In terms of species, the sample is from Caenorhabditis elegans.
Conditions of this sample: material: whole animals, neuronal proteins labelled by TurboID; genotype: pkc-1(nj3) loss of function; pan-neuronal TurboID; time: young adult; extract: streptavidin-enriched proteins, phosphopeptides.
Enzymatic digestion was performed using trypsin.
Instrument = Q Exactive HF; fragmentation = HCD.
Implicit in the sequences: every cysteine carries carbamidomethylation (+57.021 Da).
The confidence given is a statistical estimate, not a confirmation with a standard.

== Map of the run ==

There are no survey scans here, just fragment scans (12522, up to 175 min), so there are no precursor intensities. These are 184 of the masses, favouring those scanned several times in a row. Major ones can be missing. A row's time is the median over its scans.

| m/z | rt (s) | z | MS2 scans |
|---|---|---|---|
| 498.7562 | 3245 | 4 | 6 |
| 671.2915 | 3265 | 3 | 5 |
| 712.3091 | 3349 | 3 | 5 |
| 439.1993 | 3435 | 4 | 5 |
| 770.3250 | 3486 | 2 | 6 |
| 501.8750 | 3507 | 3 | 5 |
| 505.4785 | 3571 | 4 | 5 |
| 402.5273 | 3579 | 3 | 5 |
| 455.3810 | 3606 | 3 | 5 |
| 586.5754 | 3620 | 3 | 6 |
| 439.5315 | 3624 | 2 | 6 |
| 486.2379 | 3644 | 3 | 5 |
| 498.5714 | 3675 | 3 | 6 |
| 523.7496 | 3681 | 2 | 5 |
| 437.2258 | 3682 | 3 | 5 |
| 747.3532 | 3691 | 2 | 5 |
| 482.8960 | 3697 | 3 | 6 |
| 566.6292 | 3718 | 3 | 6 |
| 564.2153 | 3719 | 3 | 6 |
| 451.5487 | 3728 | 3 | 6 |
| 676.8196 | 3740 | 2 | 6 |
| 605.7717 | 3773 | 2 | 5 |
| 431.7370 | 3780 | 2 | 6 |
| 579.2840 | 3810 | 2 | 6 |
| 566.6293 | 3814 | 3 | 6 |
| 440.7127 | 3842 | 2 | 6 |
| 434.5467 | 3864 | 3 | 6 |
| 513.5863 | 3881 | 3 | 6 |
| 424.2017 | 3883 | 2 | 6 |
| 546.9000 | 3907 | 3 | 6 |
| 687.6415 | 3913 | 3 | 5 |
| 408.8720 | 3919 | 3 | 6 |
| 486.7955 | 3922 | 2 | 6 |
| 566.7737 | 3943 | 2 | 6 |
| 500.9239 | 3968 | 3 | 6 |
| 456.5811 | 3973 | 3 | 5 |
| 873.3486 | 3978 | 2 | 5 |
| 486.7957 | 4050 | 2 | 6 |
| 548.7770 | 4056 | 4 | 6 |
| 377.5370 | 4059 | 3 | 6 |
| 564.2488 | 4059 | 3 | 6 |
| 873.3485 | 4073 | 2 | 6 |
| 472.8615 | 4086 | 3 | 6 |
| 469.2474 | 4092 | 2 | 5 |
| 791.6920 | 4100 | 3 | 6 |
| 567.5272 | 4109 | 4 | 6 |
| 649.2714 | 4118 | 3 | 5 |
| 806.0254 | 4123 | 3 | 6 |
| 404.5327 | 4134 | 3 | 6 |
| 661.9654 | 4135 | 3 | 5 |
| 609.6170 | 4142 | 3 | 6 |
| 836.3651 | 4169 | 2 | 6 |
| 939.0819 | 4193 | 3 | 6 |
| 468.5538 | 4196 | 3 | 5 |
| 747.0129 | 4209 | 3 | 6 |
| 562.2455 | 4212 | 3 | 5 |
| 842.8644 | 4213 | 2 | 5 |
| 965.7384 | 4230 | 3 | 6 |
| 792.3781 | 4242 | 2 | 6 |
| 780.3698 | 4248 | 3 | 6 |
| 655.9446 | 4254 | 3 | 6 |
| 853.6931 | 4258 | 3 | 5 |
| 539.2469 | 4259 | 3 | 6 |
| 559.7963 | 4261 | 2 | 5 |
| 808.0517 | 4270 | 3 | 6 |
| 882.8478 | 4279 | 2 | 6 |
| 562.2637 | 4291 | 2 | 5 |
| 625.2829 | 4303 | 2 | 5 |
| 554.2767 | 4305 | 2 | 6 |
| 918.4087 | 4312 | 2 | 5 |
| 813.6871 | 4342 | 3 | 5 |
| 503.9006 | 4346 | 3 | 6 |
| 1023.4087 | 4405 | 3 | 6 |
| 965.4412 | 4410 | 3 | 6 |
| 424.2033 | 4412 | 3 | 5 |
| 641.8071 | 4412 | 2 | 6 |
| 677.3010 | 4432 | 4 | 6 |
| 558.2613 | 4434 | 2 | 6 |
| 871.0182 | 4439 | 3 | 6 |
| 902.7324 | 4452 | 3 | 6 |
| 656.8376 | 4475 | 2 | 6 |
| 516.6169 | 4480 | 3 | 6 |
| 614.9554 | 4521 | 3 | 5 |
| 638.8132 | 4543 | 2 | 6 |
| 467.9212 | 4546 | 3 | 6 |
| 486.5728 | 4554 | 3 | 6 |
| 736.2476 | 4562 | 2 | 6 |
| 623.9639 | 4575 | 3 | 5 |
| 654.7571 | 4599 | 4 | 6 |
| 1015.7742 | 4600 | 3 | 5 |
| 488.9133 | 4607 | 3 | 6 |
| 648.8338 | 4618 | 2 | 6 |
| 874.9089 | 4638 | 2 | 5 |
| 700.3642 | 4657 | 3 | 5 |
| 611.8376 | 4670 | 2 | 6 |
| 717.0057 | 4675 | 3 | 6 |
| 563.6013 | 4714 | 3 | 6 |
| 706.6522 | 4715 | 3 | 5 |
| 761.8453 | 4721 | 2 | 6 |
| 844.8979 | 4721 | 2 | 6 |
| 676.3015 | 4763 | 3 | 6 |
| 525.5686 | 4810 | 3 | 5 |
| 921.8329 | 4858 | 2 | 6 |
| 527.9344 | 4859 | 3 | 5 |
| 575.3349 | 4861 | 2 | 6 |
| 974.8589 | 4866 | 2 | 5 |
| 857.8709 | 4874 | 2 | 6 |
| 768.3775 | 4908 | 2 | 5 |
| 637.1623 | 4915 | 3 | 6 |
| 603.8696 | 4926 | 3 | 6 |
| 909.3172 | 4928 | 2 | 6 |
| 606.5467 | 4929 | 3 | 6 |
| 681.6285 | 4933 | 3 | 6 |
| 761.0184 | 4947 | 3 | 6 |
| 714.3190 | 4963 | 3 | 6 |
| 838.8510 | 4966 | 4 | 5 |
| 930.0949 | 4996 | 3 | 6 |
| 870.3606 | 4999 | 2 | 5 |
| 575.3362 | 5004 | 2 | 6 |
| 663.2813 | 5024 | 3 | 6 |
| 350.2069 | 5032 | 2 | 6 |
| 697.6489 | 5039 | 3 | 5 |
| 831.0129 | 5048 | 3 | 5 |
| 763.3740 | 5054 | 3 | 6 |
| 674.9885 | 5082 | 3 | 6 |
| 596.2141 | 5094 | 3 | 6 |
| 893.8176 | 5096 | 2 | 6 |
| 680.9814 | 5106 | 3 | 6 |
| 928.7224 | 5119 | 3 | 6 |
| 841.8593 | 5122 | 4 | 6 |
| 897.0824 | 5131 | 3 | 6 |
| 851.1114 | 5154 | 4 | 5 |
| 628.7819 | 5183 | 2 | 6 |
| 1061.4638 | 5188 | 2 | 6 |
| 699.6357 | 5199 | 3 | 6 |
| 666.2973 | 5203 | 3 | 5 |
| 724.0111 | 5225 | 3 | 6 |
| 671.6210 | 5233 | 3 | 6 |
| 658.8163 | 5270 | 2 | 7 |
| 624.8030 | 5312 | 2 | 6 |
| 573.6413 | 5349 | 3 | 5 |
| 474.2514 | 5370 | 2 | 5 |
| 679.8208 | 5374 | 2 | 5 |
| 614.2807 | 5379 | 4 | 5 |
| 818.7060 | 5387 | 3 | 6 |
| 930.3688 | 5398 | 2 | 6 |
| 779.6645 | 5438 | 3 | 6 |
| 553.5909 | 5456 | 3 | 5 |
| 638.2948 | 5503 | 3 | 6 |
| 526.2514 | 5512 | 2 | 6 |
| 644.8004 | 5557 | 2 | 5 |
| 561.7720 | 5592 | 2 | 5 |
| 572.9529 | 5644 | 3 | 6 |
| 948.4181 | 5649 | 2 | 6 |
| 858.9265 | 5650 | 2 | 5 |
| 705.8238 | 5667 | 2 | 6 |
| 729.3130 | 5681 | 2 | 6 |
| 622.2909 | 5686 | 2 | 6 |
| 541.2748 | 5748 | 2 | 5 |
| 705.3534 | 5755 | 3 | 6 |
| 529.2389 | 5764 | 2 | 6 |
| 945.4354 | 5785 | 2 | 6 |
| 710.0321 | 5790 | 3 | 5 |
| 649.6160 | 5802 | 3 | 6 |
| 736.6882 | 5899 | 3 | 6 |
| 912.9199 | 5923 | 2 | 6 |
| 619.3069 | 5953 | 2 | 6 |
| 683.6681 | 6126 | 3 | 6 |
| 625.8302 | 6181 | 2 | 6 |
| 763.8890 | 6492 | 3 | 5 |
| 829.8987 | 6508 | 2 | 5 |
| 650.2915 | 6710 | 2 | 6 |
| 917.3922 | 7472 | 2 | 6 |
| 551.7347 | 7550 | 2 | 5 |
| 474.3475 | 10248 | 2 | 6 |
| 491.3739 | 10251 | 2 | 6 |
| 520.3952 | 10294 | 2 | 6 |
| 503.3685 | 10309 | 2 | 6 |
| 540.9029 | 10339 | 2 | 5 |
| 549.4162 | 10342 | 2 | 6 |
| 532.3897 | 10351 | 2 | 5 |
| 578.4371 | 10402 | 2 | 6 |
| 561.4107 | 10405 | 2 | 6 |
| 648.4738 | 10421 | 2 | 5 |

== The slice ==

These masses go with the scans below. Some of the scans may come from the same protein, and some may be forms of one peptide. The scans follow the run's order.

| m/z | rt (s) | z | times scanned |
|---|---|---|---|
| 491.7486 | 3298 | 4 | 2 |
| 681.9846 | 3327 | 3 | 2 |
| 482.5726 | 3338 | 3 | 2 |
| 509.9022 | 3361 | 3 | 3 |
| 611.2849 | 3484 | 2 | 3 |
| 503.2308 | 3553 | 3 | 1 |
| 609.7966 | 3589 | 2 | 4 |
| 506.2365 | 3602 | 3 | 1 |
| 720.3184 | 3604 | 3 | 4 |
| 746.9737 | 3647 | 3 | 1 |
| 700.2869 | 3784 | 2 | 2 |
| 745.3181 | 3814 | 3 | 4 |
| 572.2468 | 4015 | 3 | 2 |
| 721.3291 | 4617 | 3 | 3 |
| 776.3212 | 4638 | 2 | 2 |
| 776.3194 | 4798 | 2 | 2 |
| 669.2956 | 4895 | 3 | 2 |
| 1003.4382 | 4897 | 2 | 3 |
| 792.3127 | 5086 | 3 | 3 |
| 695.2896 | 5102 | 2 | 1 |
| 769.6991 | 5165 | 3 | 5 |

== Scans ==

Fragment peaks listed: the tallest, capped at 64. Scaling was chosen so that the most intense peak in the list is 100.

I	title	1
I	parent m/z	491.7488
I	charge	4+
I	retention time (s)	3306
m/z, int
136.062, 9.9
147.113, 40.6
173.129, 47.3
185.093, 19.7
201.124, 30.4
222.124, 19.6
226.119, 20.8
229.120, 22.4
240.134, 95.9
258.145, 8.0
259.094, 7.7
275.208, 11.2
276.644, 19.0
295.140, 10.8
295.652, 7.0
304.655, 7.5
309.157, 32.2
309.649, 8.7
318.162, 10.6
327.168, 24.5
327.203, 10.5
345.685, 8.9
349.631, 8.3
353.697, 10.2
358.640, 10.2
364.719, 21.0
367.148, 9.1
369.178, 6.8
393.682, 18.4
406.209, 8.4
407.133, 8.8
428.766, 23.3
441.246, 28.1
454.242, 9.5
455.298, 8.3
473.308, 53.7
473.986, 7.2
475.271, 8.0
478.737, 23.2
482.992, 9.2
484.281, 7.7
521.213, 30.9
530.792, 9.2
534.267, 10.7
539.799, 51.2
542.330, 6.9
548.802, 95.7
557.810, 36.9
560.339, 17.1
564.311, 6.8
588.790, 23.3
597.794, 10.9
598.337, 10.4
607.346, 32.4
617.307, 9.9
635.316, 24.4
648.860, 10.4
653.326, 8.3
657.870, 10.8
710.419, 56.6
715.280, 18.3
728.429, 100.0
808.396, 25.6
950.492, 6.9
Identified fragments: y1 +K 147.113, y2 +K 275.208, y4 +PT 473.308, y5 +S 560.339, y7 +PA 728.429, y7++ 364.719, y8++ +K 428.766, y10++ +EE 557.810, y11++ +V 607.346, y12++ +T 657.870, b2 +EK 258.145, y4-H2O 455.298, y5-H2O 542.330, y7-H2O 710.419, y9-H2O++ 484.281, y10-H2O++ 548.802, y11-H2O++ 598.337, y12-H2O++ 648.860, b2-H2O 240.134, b3-H3PO4 327.168, b3-H2O 407.133, b5-H3PO4++ 276.644, b6-H3PO4 653.326, b6-H2O++ 367.148, int. TV-CO 173.129, int. SP 185.093, int. TV 201.124, int. PQ 226.119, int. VE 229.120, int. EE 259.094, int. PTK 327.203, int. KS[Phospho]PQ 521.213
First choice: EKS[Phospho]PQTVEEKPASPTKK (98%)
From: Muscle M-line assembly protein unc-89 (unc-89, O01761)

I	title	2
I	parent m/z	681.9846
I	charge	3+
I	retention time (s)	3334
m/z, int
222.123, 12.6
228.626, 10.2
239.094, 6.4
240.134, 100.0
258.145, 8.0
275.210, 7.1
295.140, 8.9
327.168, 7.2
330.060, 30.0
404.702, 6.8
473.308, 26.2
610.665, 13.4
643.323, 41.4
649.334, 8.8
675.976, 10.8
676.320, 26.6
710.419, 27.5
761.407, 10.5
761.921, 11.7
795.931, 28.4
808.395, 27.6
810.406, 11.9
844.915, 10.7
Against scan 1, this peptide measures about 79.97 Da heavier. Recurring here: scan 1's b2, y2 and y4. Moved by the same mass, divided by the ion's charge: that scan's y7 to 808.395, y7++ to 404.702.
Identified fragments: y2 +KK 275.210, y4 +PT 473.308, y7 +PAS[Phospho] 808.395, y7++ 404.702, y14++ 810.406, b2 +EK 258.145, y7-H3PO4 710.419, y15-H3PO4++ 844.915, b2-H2O 240.134, b3-H3PO4 327.168, precursor-H2O+++ 675.976
First choice: EKS[Phospho]PQTVEEKPAS[Phospho]PTKK (85%)
From: Muscle M-line assembly protein unc-89 (unc-89, O01761)

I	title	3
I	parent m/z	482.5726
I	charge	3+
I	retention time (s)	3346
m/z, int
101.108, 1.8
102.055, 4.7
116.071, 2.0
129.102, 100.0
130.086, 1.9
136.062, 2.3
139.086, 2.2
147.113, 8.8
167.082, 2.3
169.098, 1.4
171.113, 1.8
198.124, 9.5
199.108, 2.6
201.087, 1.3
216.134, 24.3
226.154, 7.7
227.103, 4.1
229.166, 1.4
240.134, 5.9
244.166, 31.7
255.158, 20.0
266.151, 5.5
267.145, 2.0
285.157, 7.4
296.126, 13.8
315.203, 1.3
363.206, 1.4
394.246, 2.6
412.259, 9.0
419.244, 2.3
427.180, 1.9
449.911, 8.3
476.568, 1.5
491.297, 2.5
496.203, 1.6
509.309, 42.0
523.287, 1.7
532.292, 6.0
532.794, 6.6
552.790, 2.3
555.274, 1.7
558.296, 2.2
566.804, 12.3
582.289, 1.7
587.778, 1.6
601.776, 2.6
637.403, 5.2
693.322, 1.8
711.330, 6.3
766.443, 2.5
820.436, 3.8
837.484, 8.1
Identified fragments: y1 +K 147.113, y2 +P 244.166, y3 +A 315.203, y4 +P 412.259, y5 +P 509.309, y5++ 255.158, y6 +K 637.403, y7 +E 766.443, y8 +A 837.484, y8++ 419.244, y10++ +PE 532.292, b2 +SK 216.134, b11++ 601.776, y1-H2O 129.102, y1-NH3 130.086, y2-H2O 226.154, y4-H2O 394.246, y10-H2O++ 523.287, y11-H3PO4++ 566.804, b2-H2O 198.124, b2-NH3 199.108, b3-H3PO4 285.157, b6-H3PO4 582.289, b7-H3PO4 711.330, b11-H3PO4++ 552.790, precursor-H3PO4+++ 449.911, precursor-H2O+++ 476.568, int. PA 169.098, int. EA 201.087, int. PE 227.103, int. PPA 266.151, int. PPAP 363.206, int. PEAE 427.180, int. PEAEK 555.274, imm(K) 101.108, imm(E) 102.055, y10++ M+1 532.794
First choice: SKS[Phospho]PEAEKPPAPK (99%)
From: Muscle M-line assembly protein unc-89 (unc-89, O01761)

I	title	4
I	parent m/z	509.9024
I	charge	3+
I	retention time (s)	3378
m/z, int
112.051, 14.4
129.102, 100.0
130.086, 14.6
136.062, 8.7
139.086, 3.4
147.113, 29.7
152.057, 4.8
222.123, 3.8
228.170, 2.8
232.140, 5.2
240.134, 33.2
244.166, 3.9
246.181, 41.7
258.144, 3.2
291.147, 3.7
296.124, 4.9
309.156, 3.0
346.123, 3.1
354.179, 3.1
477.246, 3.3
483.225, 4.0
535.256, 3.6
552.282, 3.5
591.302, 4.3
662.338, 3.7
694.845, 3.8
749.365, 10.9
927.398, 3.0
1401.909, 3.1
Identified fragments: y1 +K 147.113, y2 +V 246.181, y5 +TED 591.302, y6 +A 662.338, y7 +S 749.365, y10++ +PEK 552.282, b2 +EK 258.144, y1-H2O 129.102, y1-NH3 130.086, y2-H2O 228.170, b2-H2O 240.134, b10-H3PO4++ 535.256, precursor-H3PO4+++ 477.246, int. TED 346.123
First choice: EKS[Phospho]PEKSATEDVK (99%)
From: Muscle M-line assembly protein unc-89 (unc-89, O01761)

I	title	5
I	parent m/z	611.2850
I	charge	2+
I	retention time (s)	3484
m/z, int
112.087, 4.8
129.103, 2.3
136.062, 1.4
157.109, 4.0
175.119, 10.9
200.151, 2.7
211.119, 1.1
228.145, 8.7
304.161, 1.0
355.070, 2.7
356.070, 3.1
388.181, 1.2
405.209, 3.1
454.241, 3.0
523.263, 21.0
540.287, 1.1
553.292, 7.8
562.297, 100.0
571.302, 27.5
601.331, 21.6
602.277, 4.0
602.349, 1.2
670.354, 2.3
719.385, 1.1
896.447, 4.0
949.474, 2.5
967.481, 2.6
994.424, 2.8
Identified fragments: y1 +R 175.119, y2 +E 304.161, y3 +T 405.209, y5 +PV 601.331, y8 +PES[Phospho] 994.424, b2 +RA 228.145, b4 +PE 454.241, y1-H2O 157.109, y3-NH3 388.181, y6-H3PO4 670.354, y8-H3PO4 896.447, y9-H3PO4 967.481, b2-NH3 211.119, b5-H3PO4 523.263, b7-H3PO4 719.385, b9-H3PO4 949.474, a2 200.151, precursor-H3PO4++ 562.297, precursor-H2O++ 602.277, imm(R-NH3) 112.087
First choice: RAPES[Phospho]PVTER (99%)
From: Phosphatidate cytidylyltransferase (cdgs-1, P53439)

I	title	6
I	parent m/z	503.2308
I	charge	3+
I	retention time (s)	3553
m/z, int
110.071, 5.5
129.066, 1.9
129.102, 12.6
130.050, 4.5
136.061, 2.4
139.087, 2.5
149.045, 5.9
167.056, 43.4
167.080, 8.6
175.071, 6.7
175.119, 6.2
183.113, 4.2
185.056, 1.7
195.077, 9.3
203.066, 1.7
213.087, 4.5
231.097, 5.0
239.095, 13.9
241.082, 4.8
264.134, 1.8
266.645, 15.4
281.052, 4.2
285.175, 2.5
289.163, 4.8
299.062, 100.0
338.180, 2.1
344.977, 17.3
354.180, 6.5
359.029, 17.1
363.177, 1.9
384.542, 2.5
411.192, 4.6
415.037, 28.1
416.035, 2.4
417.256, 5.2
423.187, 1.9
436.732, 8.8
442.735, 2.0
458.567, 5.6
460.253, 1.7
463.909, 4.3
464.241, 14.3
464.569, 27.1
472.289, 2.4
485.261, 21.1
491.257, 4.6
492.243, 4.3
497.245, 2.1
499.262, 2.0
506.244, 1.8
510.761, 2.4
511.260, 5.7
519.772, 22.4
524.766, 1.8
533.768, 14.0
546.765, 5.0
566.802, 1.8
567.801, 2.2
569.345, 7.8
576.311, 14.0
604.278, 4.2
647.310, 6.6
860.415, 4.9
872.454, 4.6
Identified fragments: y1 +R 175.119, y2 +N 289.163, y3 +K 417.256, y4++ +D 266.645, y5 +D 647.310, y7 +PK 872.454, y7++ 436.732, y8++ +P 485.261, y9-H3PO4++ 519.772, y10-H3PO4++ 576.311, b2-H2O 241.082, a2 231.097
First choice: EEIS[Phospho]PPKDDKNR (99%)
From: Uncharacterized protein ZK1098.2 (ZK1098.2, P34601)

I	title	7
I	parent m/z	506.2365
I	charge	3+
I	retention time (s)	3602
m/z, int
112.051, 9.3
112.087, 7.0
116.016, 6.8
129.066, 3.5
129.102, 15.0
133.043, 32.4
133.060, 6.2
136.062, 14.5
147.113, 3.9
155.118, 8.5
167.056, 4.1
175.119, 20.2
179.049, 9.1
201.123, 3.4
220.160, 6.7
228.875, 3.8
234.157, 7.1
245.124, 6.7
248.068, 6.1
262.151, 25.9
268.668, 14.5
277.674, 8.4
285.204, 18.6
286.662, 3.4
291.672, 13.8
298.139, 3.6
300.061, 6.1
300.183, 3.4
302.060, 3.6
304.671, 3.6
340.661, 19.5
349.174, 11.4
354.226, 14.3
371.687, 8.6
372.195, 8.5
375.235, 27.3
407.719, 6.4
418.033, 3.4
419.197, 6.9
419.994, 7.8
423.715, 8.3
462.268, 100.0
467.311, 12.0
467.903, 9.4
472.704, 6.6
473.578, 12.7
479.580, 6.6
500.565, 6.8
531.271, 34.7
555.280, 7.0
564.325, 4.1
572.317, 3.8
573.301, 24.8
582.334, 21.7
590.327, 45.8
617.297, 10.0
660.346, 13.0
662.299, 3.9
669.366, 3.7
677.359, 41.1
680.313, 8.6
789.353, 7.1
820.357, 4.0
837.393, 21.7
Identified fragments: y1 +R 175.119, y2 +S 262.151, y3 +L 375.235, y4 +S 462.268, y5 +Q 590.327, y6 +S 677.359, y7 +C 837.393, y7++ 419.197, b2 +RK 285.204, b5 +S[Phospho]LD 680.313, b5++ 340.661, y2-NH3 245.124, y5-H2O 572.317, y5-NH3 573.301, y5-H2O++ 286.662, y7-NH3 820.357, b3-H3PO4 354.226, b4-H3PO4 467.311, b4-H3PO4++ 234.157, b5-H3PO4 582.334, b5-H2O 662.299, b5-H3PO4++ 291.672, b6-H3PO4++ 371.687, precursor-H3PO4+++ 473.578, precursor-NH3+++ 500.565, int. SL 201.123, int. CS 248.068, imm(R-NH3) 112.087, imm(C(cam)) 133.043
First choice: RKS[Phospho]LDCSQSLSR (99%)
From: DUF676 domain-containing protein (C09D4.4, H2KYM6)

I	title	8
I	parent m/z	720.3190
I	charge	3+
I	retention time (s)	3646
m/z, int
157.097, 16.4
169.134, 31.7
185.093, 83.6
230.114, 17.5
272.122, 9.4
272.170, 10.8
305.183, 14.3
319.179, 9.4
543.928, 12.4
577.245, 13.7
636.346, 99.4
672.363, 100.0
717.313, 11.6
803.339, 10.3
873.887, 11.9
Identified fragments: y3 +SAK 305.183, y6 +PPH 636.346, y7 +S[Phospho] 803.339, b3 +AAS 230.114, int. SPS 272.122
First choice: AASPSPVSSENNNTS[Phospho]PPHSAK (40%); else AASPS[Phospho]PVSSENNNTSPPHSAK (10%)
These differ only in where the modification sits.
From: Putative glycerophosphocholine phosphodiesterase GPCPD1 homolog 2 (gpcp-2, Q10003), if the peptide is right

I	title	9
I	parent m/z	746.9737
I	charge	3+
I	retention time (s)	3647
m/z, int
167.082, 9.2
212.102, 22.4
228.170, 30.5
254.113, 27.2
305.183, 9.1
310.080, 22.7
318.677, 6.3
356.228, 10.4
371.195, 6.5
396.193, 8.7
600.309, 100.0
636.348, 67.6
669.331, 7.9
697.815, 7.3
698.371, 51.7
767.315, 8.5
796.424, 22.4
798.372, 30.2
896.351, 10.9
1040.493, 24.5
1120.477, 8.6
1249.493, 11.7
Identified fragments: y3 +SAK 305.183, y6 +PPH 636.348, y6++ 318.677, b3 +AAS[Phospho] 310.080, b3-H3PO4 212.102, b5-H3PO4 396.193, int. SPVS 371.195
First choice: AAS[Phospho]PSPVSSENNNTS[Phospho]PPHSAK (30%); else AAS[Phospho]PS[Phospho]PVSSENNNTSPPHSAK (10%); else AAS[Phospho]PSPVS[Phospho]SENNNTSPPHSAK (5%); else AAS[Phospho]PSPVSS[Phospho]ENNNTSPPHSAK (5%)
These differ only in where the modification sits.
From: Putative glycerophosphocholine phosphodiesterase GPCPD1 homolog 2 (gpcp-2, Q10003), if the peptide is right

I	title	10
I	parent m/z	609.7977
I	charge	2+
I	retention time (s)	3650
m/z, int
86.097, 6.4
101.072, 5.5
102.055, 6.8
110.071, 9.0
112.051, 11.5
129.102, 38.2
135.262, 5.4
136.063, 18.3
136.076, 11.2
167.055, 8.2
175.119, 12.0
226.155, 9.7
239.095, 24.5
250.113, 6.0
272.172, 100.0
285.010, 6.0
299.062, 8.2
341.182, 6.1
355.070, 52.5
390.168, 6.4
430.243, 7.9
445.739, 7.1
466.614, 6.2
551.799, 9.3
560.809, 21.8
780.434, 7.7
Identified fragments: y1 +R 175.119, y2 +P 272.172, b2 +KP 226.155, b3 +D 341.182, precursor-H3PO4++ 560.809, imm(L/I) 86.097, imm(Q) 101.072
First choice: KPDPQLTS[Phospho]PR (65%); else KPDPQLT[Phospho]SPR (35%)
These differ only in where the modification sits.
From: PHD-type domain-containing protein (set-16, G5EGI1)

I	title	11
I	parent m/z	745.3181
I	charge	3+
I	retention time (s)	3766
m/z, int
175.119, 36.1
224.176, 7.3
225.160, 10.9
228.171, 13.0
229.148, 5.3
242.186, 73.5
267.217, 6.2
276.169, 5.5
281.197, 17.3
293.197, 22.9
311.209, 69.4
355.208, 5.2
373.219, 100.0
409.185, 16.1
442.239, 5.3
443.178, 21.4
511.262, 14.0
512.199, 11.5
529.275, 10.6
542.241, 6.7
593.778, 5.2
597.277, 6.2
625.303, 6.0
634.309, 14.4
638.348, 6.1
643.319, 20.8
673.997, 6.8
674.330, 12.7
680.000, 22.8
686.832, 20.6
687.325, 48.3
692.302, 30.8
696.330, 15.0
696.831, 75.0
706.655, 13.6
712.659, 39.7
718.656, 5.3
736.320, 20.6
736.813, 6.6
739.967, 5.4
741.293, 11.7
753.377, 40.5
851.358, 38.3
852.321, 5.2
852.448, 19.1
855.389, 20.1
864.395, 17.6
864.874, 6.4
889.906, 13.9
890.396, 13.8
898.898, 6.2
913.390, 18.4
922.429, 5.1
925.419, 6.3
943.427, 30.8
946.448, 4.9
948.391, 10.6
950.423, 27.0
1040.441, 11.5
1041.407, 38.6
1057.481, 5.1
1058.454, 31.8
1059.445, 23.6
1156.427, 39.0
Identified fragments: y1 +R 175.119, y2 +T 276.169, y3 +P 373.219, y6 +NS[Phospho]S 741.293, y9 +GNE 1041.407, y10 +N[Deamidated] 1156.427, y12++ +VK 692.302, y16++ 913.390, b2 +KL 242.186, b3 +S[Phospho] 409.185, b6 +PTE 736.320, b7 +D 851.358, b8 +V 950.423, b10++ +KN[Deamidated] 597.277, y3-H2O 355.208, y4-H2O 442.239, y5-H3PO4 529.275, y6-H3PO4 643.319, y7-H2O 852.321, y9-H3PO4 943.427, y9-H2O++ 512.199, y10-H3PO4 1058.454, y11-H3PO4++ 593.778, y16-H3PO4++ 864.395, b2-H2O 224.176, b2-NH3 225.160, b3-H3PO4 311.209, b6-H3PO4 638.348, b7-H3PO4 753.377, b8-H3PO4 852.448, a8 922.429, precursor-H3PO4+++ 712.659, int. VK 228.171, int. PTED 443.178
First choice: KLS[Phospho]PTEDVKN[Deamidated]GNENS[Phospho]SPTR (90%)
From: Kinesin motor domain-containing protein (klp-4, Q8MQ20)

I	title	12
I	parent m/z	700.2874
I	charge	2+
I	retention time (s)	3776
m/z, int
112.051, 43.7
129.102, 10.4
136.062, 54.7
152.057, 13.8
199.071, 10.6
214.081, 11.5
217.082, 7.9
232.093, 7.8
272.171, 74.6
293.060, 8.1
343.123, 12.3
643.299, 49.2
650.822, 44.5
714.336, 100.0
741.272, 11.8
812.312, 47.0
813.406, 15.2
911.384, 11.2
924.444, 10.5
Identified fragments: y2 +PR 272.171, y6 741.272, y7 +A 812.312, y8 +V 911.384, b3 +SGS 232.093, y6-H3PO4 643.299, y7-H3PO4 714.336, y8-H3PO4 813.406, b3-H2O 214.081, b4-H2O 343.123, int. SE-H2O 199.071, int. SE 217.082
First choice: SGSEQVAGNMS[Phospho]PR (90%)
From: DNA replication licensing factor mcm-4 (mcm-4, Q95XQ8)

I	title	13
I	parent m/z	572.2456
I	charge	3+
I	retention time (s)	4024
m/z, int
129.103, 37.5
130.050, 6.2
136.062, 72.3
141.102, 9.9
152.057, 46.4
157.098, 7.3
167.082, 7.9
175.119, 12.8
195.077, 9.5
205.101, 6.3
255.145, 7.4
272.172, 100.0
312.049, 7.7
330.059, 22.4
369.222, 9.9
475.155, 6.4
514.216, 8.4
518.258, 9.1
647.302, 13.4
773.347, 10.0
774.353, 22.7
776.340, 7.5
Identified fragments: none
First choice: unidentified

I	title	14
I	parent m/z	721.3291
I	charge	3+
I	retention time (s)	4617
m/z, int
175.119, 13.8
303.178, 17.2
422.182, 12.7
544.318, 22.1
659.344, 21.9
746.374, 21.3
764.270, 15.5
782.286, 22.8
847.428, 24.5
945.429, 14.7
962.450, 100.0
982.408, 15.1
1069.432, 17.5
Identified fragments: y1 +R 175.119, y2 +Q 303.178, y4 +QI 544.318, y5 +D 659.344, y6 +S 746.374, y7 +T 847.428, y8 +D 962.450, y8-NH3 945.429, b7-H2O 782.286, b9-H2O 982.408, b10-H2O 1069.432
First choice: RTNSS[Phospho]SSISSIDTSDQIQR (20%); else RTNS[Phospho]SSSISSIDTSDQIQR (20%); else RTNSSS[Phospho]SISSIDTSDQIQR (15%); else RTNSSSS[Phospho]ISSIDTSDQIQR (15%)
These differ only in where the modification sits.
From: Zygote defective protein 9 (zyg-9, G5EEM5), if the peptide is right

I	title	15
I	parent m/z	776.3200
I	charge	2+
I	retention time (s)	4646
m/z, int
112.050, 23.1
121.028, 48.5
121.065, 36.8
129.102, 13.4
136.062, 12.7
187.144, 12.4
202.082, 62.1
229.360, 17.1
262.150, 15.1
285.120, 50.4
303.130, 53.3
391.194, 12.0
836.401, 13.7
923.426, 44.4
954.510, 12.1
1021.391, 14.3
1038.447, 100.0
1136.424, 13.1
Identified fragments: y2 +SR 262.150, y3 +E 391.194, y9 1021.391, y10 +D 1136.424, b2 +SN 202.082, b3 +T 303.130, y8-H3PO4 836.401, y9-H3PO4 923.426, y10-H3PO4 1038.447, b3-H2O 285.120
First choice: SNTIDSSAS[Phospho]FAESR (55%); else SNTIDSS[Phospho]ASFAESR (40%)
These differ only in where the modification sits.
From: G domain-containing protein (C18B2.5, H2KYV3)

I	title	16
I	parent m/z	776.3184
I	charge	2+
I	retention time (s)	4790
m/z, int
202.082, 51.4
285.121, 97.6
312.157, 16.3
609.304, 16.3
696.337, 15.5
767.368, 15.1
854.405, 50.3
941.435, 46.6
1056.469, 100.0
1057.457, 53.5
Identified fragments: y5 609.304, y6 +S 696.337, y7 +A 767.368, y8 +S 854.405, y9 +S 941.435, y10 +D 1056.469, b2 +SN 202.082, b3-H3PO4 285.121
First choice: SNT[Phospho]IDSSASFAESR (90%); else S[Phospho]NTIDSSASFAESR (10%)
These differ only in where the modification sits.
From: G domain-containing protein (C18B2.5, H2KYV3)

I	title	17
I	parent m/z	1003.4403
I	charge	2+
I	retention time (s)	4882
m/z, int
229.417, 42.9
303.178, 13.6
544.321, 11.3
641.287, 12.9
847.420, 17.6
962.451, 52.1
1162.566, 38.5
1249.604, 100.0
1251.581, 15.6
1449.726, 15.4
Identified fragments: y2 +QR 303.178, y4 +QI 544.321, y7 +TSD 847.420, y8 +D 962.451, y10 +SI 1162.566, y11 +S 1249.604, y13 +SI 1449.726
First choice: TNS[Phospho]SSSISSIDTSDQIQR (30%); else T[Phospho]NSSSSISSIDTSDQIQR (20%); else TNSS[Phospho]SSISSIDTSDQIQR (20%); else TNSSS[Phospho]SISSIDTSDQIQR (20%)
These differ only in where the modification sits.
From: Zygote defective protein 9 (zyg-9, G5EEM5)

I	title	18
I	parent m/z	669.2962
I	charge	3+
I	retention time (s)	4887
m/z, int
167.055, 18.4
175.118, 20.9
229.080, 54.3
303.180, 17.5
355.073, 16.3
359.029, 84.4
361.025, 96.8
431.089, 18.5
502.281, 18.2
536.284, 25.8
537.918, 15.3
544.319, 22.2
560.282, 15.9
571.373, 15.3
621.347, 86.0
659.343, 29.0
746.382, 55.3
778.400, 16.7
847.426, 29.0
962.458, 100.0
Identified fragments: y1 +R 175.118, y2 +Q 303.180, y4 +QI 544.319, y5 +D 659.343, y6 +S 746.382, y7 +T 847.426, y8 +D 962.458
First choice: T[Phospho]NSSSSISSIDTSDQIQR (20%); else TNSSSSIS[Phospho]SIDTSDQIQR (15%); else TNSSSS[Phospho]ISSIDTSDQIQR (15%); else TNSSS[Phospho]SISSIDTSDQIQR (10%)
These differ only in where the modification sits.
From: Zygote defective protein 9 (zyg-9, G5EEM5), if the peptide is right

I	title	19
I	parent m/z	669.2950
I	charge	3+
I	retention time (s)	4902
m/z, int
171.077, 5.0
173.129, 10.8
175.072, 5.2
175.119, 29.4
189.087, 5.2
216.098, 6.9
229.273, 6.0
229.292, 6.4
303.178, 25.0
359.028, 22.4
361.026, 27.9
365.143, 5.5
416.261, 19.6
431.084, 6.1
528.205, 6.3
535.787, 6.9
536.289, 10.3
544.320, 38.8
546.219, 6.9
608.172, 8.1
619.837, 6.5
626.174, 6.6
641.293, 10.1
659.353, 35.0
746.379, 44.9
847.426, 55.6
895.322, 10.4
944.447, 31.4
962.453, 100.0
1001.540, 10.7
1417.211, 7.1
Identified fragments: y1 +R 175.119, y2 +Q 303.178, y3 +I 416.261, y4 +Q 544.320, y5 +D 659.353, y6 +S 746.379, y7 +T 847.426, y8 +D 962.453, b2 +TN 216.098, y8-H2O 944.447, b6-H3PO4 546.219, int. TS-H2O 171.077, int. SS 175.072, int. TS 189.087
First choice: TNS[Phospho]SSSISSIDTSDQIQR (20%); else TNSS[Phospho]SSISSIDTSDQIQR (20%); else TNSSS[Phospho]SISSIDTSDQIQR (15%); else TNSSSS[Phospho]ISSIDTSDQIQR (15%)
These differ only in where the modification sits.
From: Zygote defective protein 9 (zyg-9, G5EEM5), if the peptide is right

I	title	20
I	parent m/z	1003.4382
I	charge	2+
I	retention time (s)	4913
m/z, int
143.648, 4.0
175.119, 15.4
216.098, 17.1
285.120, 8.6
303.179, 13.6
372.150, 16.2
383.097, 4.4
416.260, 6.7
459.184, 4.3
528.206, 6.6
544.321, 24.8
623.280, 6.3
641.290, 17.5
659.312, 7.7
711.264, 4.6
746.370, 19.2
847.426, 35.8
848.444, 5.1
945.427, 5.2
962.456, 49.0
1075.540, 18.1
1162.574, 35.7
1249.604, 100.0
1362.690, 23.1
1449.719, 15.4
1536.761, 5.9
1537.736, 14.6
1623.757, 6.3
Identified fragments: y1 +R 175.119, y2 +Q 303.179, y3 +I 416.260, y4 +Q 544.321, y7 +TSD 847.426, y8 +D 962.456, y9 +I 1075.540, y10 +S 1162.574, y11 +S 1249.604, y12 +I 1362.690, y13 +S 1449.719, y14 +S 1536.761, b2 +TN 216.098, b3 +S[Phospho] 383.097, y8-NH3 945.427, b3-H3PO4 285.120, b4-H3PO4 372.150, b5-H3PO4 459.184
First choice: TNS[Phospho]SSSISSIDTSDQIQR (90%); else TNSS[Phospho]SSISSIDTSDQIQR (5%)
These differ only in where the modification sits.
From: Zygote defective protein 9 (zyg-9, G5EEM5)

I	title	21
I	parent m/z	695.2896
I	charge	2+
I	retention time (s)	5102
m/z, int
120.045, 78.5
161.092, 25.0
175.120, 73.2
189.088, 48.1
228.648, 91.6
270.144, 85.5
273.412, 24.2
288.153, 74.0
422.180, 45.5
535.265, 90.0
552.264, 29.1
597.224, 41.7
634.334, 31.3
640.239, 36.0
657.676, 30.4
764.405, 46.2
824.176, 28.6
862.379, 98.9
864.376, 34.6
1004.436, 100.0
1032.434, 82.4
Identified fragments: y1 +R 175.120, y3 +SC 422.180, y4 +L 535.265, y5 +V 634.334, y7 +DD 864.376, b2 +TS 189.088, b3 +V 288.153, y9-H3PO4 1004.436, y10-H3PO4++ 552.264, b3-H2O 270.144, a2 161.092
First choice: TSVS[Phospho]ADDVLSCR (99%)
From: DUF676 domain-containing protein (C09D4.4, H2KYM6)

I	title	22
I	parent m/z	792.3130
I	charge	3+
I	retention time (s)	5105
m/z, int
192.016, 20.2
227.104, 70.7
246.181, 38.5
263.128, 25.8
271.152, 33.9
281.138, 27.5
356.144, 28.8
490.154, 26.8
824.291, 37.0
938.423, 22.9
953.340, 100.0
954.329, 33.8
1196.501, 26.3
Identified fragments: y2 +VK 246.181, y8 938.423, y10 +EE 1196.501, b2 +RN 271.152, b6 824.291, b7 +E 953.340, int. EP 227.104, int. EPE 356.144
First choice: RNT[Phospho]DEQEPEEEEDDAFDVK (90%)
From: LIM zinc-binding domain-containing protein (tag-273, A0A061AD47)

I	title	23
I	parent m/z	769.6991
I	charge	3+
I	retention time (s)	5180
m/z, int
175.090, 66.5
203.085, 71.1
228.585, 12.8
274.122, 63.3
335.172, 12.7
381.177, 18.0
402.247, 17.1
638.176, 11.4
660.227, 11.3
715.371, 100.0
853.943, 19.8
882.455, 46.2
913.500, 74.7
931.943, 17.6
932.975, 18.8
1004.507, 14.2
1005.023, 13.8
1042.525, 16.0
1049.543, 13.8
Identified fragments: y3 +INR 402.247, y6 +PTD 715.371, b2 +AM 203.085, b3 +A 274.122, y15-H3PO4++ 853.943, y16-H3PO4++ 882.455, y17-H3PO4++ 932.975, a2 175.090
First choice: AMAATGPVQEEGRIT[Phospho]PTDINR (90%)
From: Zygote defective protein 9 (zyg-9, G5EEM5)

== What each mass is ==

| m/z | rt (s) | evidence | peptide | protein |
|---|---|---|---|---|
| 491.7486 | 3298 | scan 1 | EKS[Phospho]PQTVEEKPASPTKK | unc-89 |
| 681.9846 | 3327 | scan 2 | EKS[Phospho]PQTVEEKPAS[Phospho]PTKK | unc-89 |
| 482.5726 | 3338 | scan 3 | SKS[Phospho]PEAEKPPAPK | unc-89 |
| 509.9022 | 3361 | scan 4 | EKS[Phospho]PEKSATEDVK | unc-89 |
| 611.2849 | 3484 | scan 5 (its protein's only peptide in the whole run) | RAPES[Phospho]PVTER | cdgs-1 (rests on one peptide) |
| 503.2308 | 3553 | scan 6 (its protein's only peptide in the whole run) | EEIS[Phospho]PPKDDKNR | ZK1098.2 (rests on one peptide) |
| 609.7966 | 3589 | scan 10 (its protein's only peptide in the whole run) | KPDPQLTS[Phospho]PR (site uncertain) | set-16 (rests on one peptide) |
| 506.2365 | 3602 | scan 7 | RKS[Phospho]LDCSQSLSR | C09D4.4 |
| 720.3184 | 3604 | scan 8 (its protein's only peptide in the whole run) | AASPSPVSSENNNTS[Phospho]PPHSAK (only a guess) | gpcp-2, if the peptide is right (rests on one peptide) |
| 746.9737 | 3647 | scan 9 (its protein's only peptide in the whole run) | AAS[Phospho]PSPVSSENNNTS[Phospho]PPHSAK (only a guess) | gpcp-2, if the peptide is right (rests on one peptide) |
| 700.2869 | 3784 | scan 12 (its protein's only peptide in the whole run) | SGSEQVAGNMS[Phospho]PR | mcm-4 (rests on one peptide) |
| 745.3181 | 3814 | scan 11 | KLS[Phospho]PTEDVKN[Deamidated]GNENS[Phospho]SPTR | klp-4 |
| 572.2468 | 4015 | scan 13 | unassigned | - |
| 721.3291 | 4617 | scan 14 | RTNSS[Phospho]SSISSIDTSDQIQR (only a guess) | zyg-9, if the peptide is right |
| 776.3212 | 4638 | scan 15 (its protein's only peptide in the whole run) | SNTIDSSAS[Phospho]FAESR (site uncertain) | C18B2.5 (rests on one peptide) |
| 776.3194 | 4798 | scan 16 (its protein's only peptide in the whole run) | SNT[Phospho]IDSSASFAESR (site uncertain) | C18B2.5 (rests on one peptide) |
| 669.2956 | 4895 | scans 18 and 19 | TNS[Phospho]SSSISSIDTSDQIQR (only a guess) | zyg-9, if the peptide is right |
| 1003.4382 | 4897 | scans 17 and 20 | TNS[Phospho]SSSISSIDTSDQIQR (site uncertain) | zyg-9 |
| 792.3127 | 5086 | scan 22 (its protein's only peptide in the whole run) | RNT[Phospho]DEQEPEEEEDDAFDVK | tag-273 (rests on one peptide) |
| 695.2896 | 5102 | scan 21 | TSVS[Phospho]ADDVLSCR | C09D4.4 |
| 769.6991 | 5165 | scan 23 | AMAATGPVQEEGRIT[Phospho]PTDINR | zyg-9 |

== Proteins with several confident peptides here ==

- Scans 1, 2, 3 and 4: 3 peptides of Muscle M-line assembly protein unc-89 (unc-89, O01761). These scans cover residues 1638-1650, 1691-1707 and 1874-1886 of its 8081 residues.
- Scans 7 and 21: 2 peptides of DUF676 domain-containing protein (C09D4.4, H2KYM6). These scans cover residues 422-433 and 539-550 of its 916 residues.
- Scans 17, 20 and 23: 2 peptides of Zygote defective protein 9 (zyg-9, G5EEM5). These scans cover residues 970-987 and 1345-1365 of its 1415 residues. Scans 14, 18 and 19 may belong here too.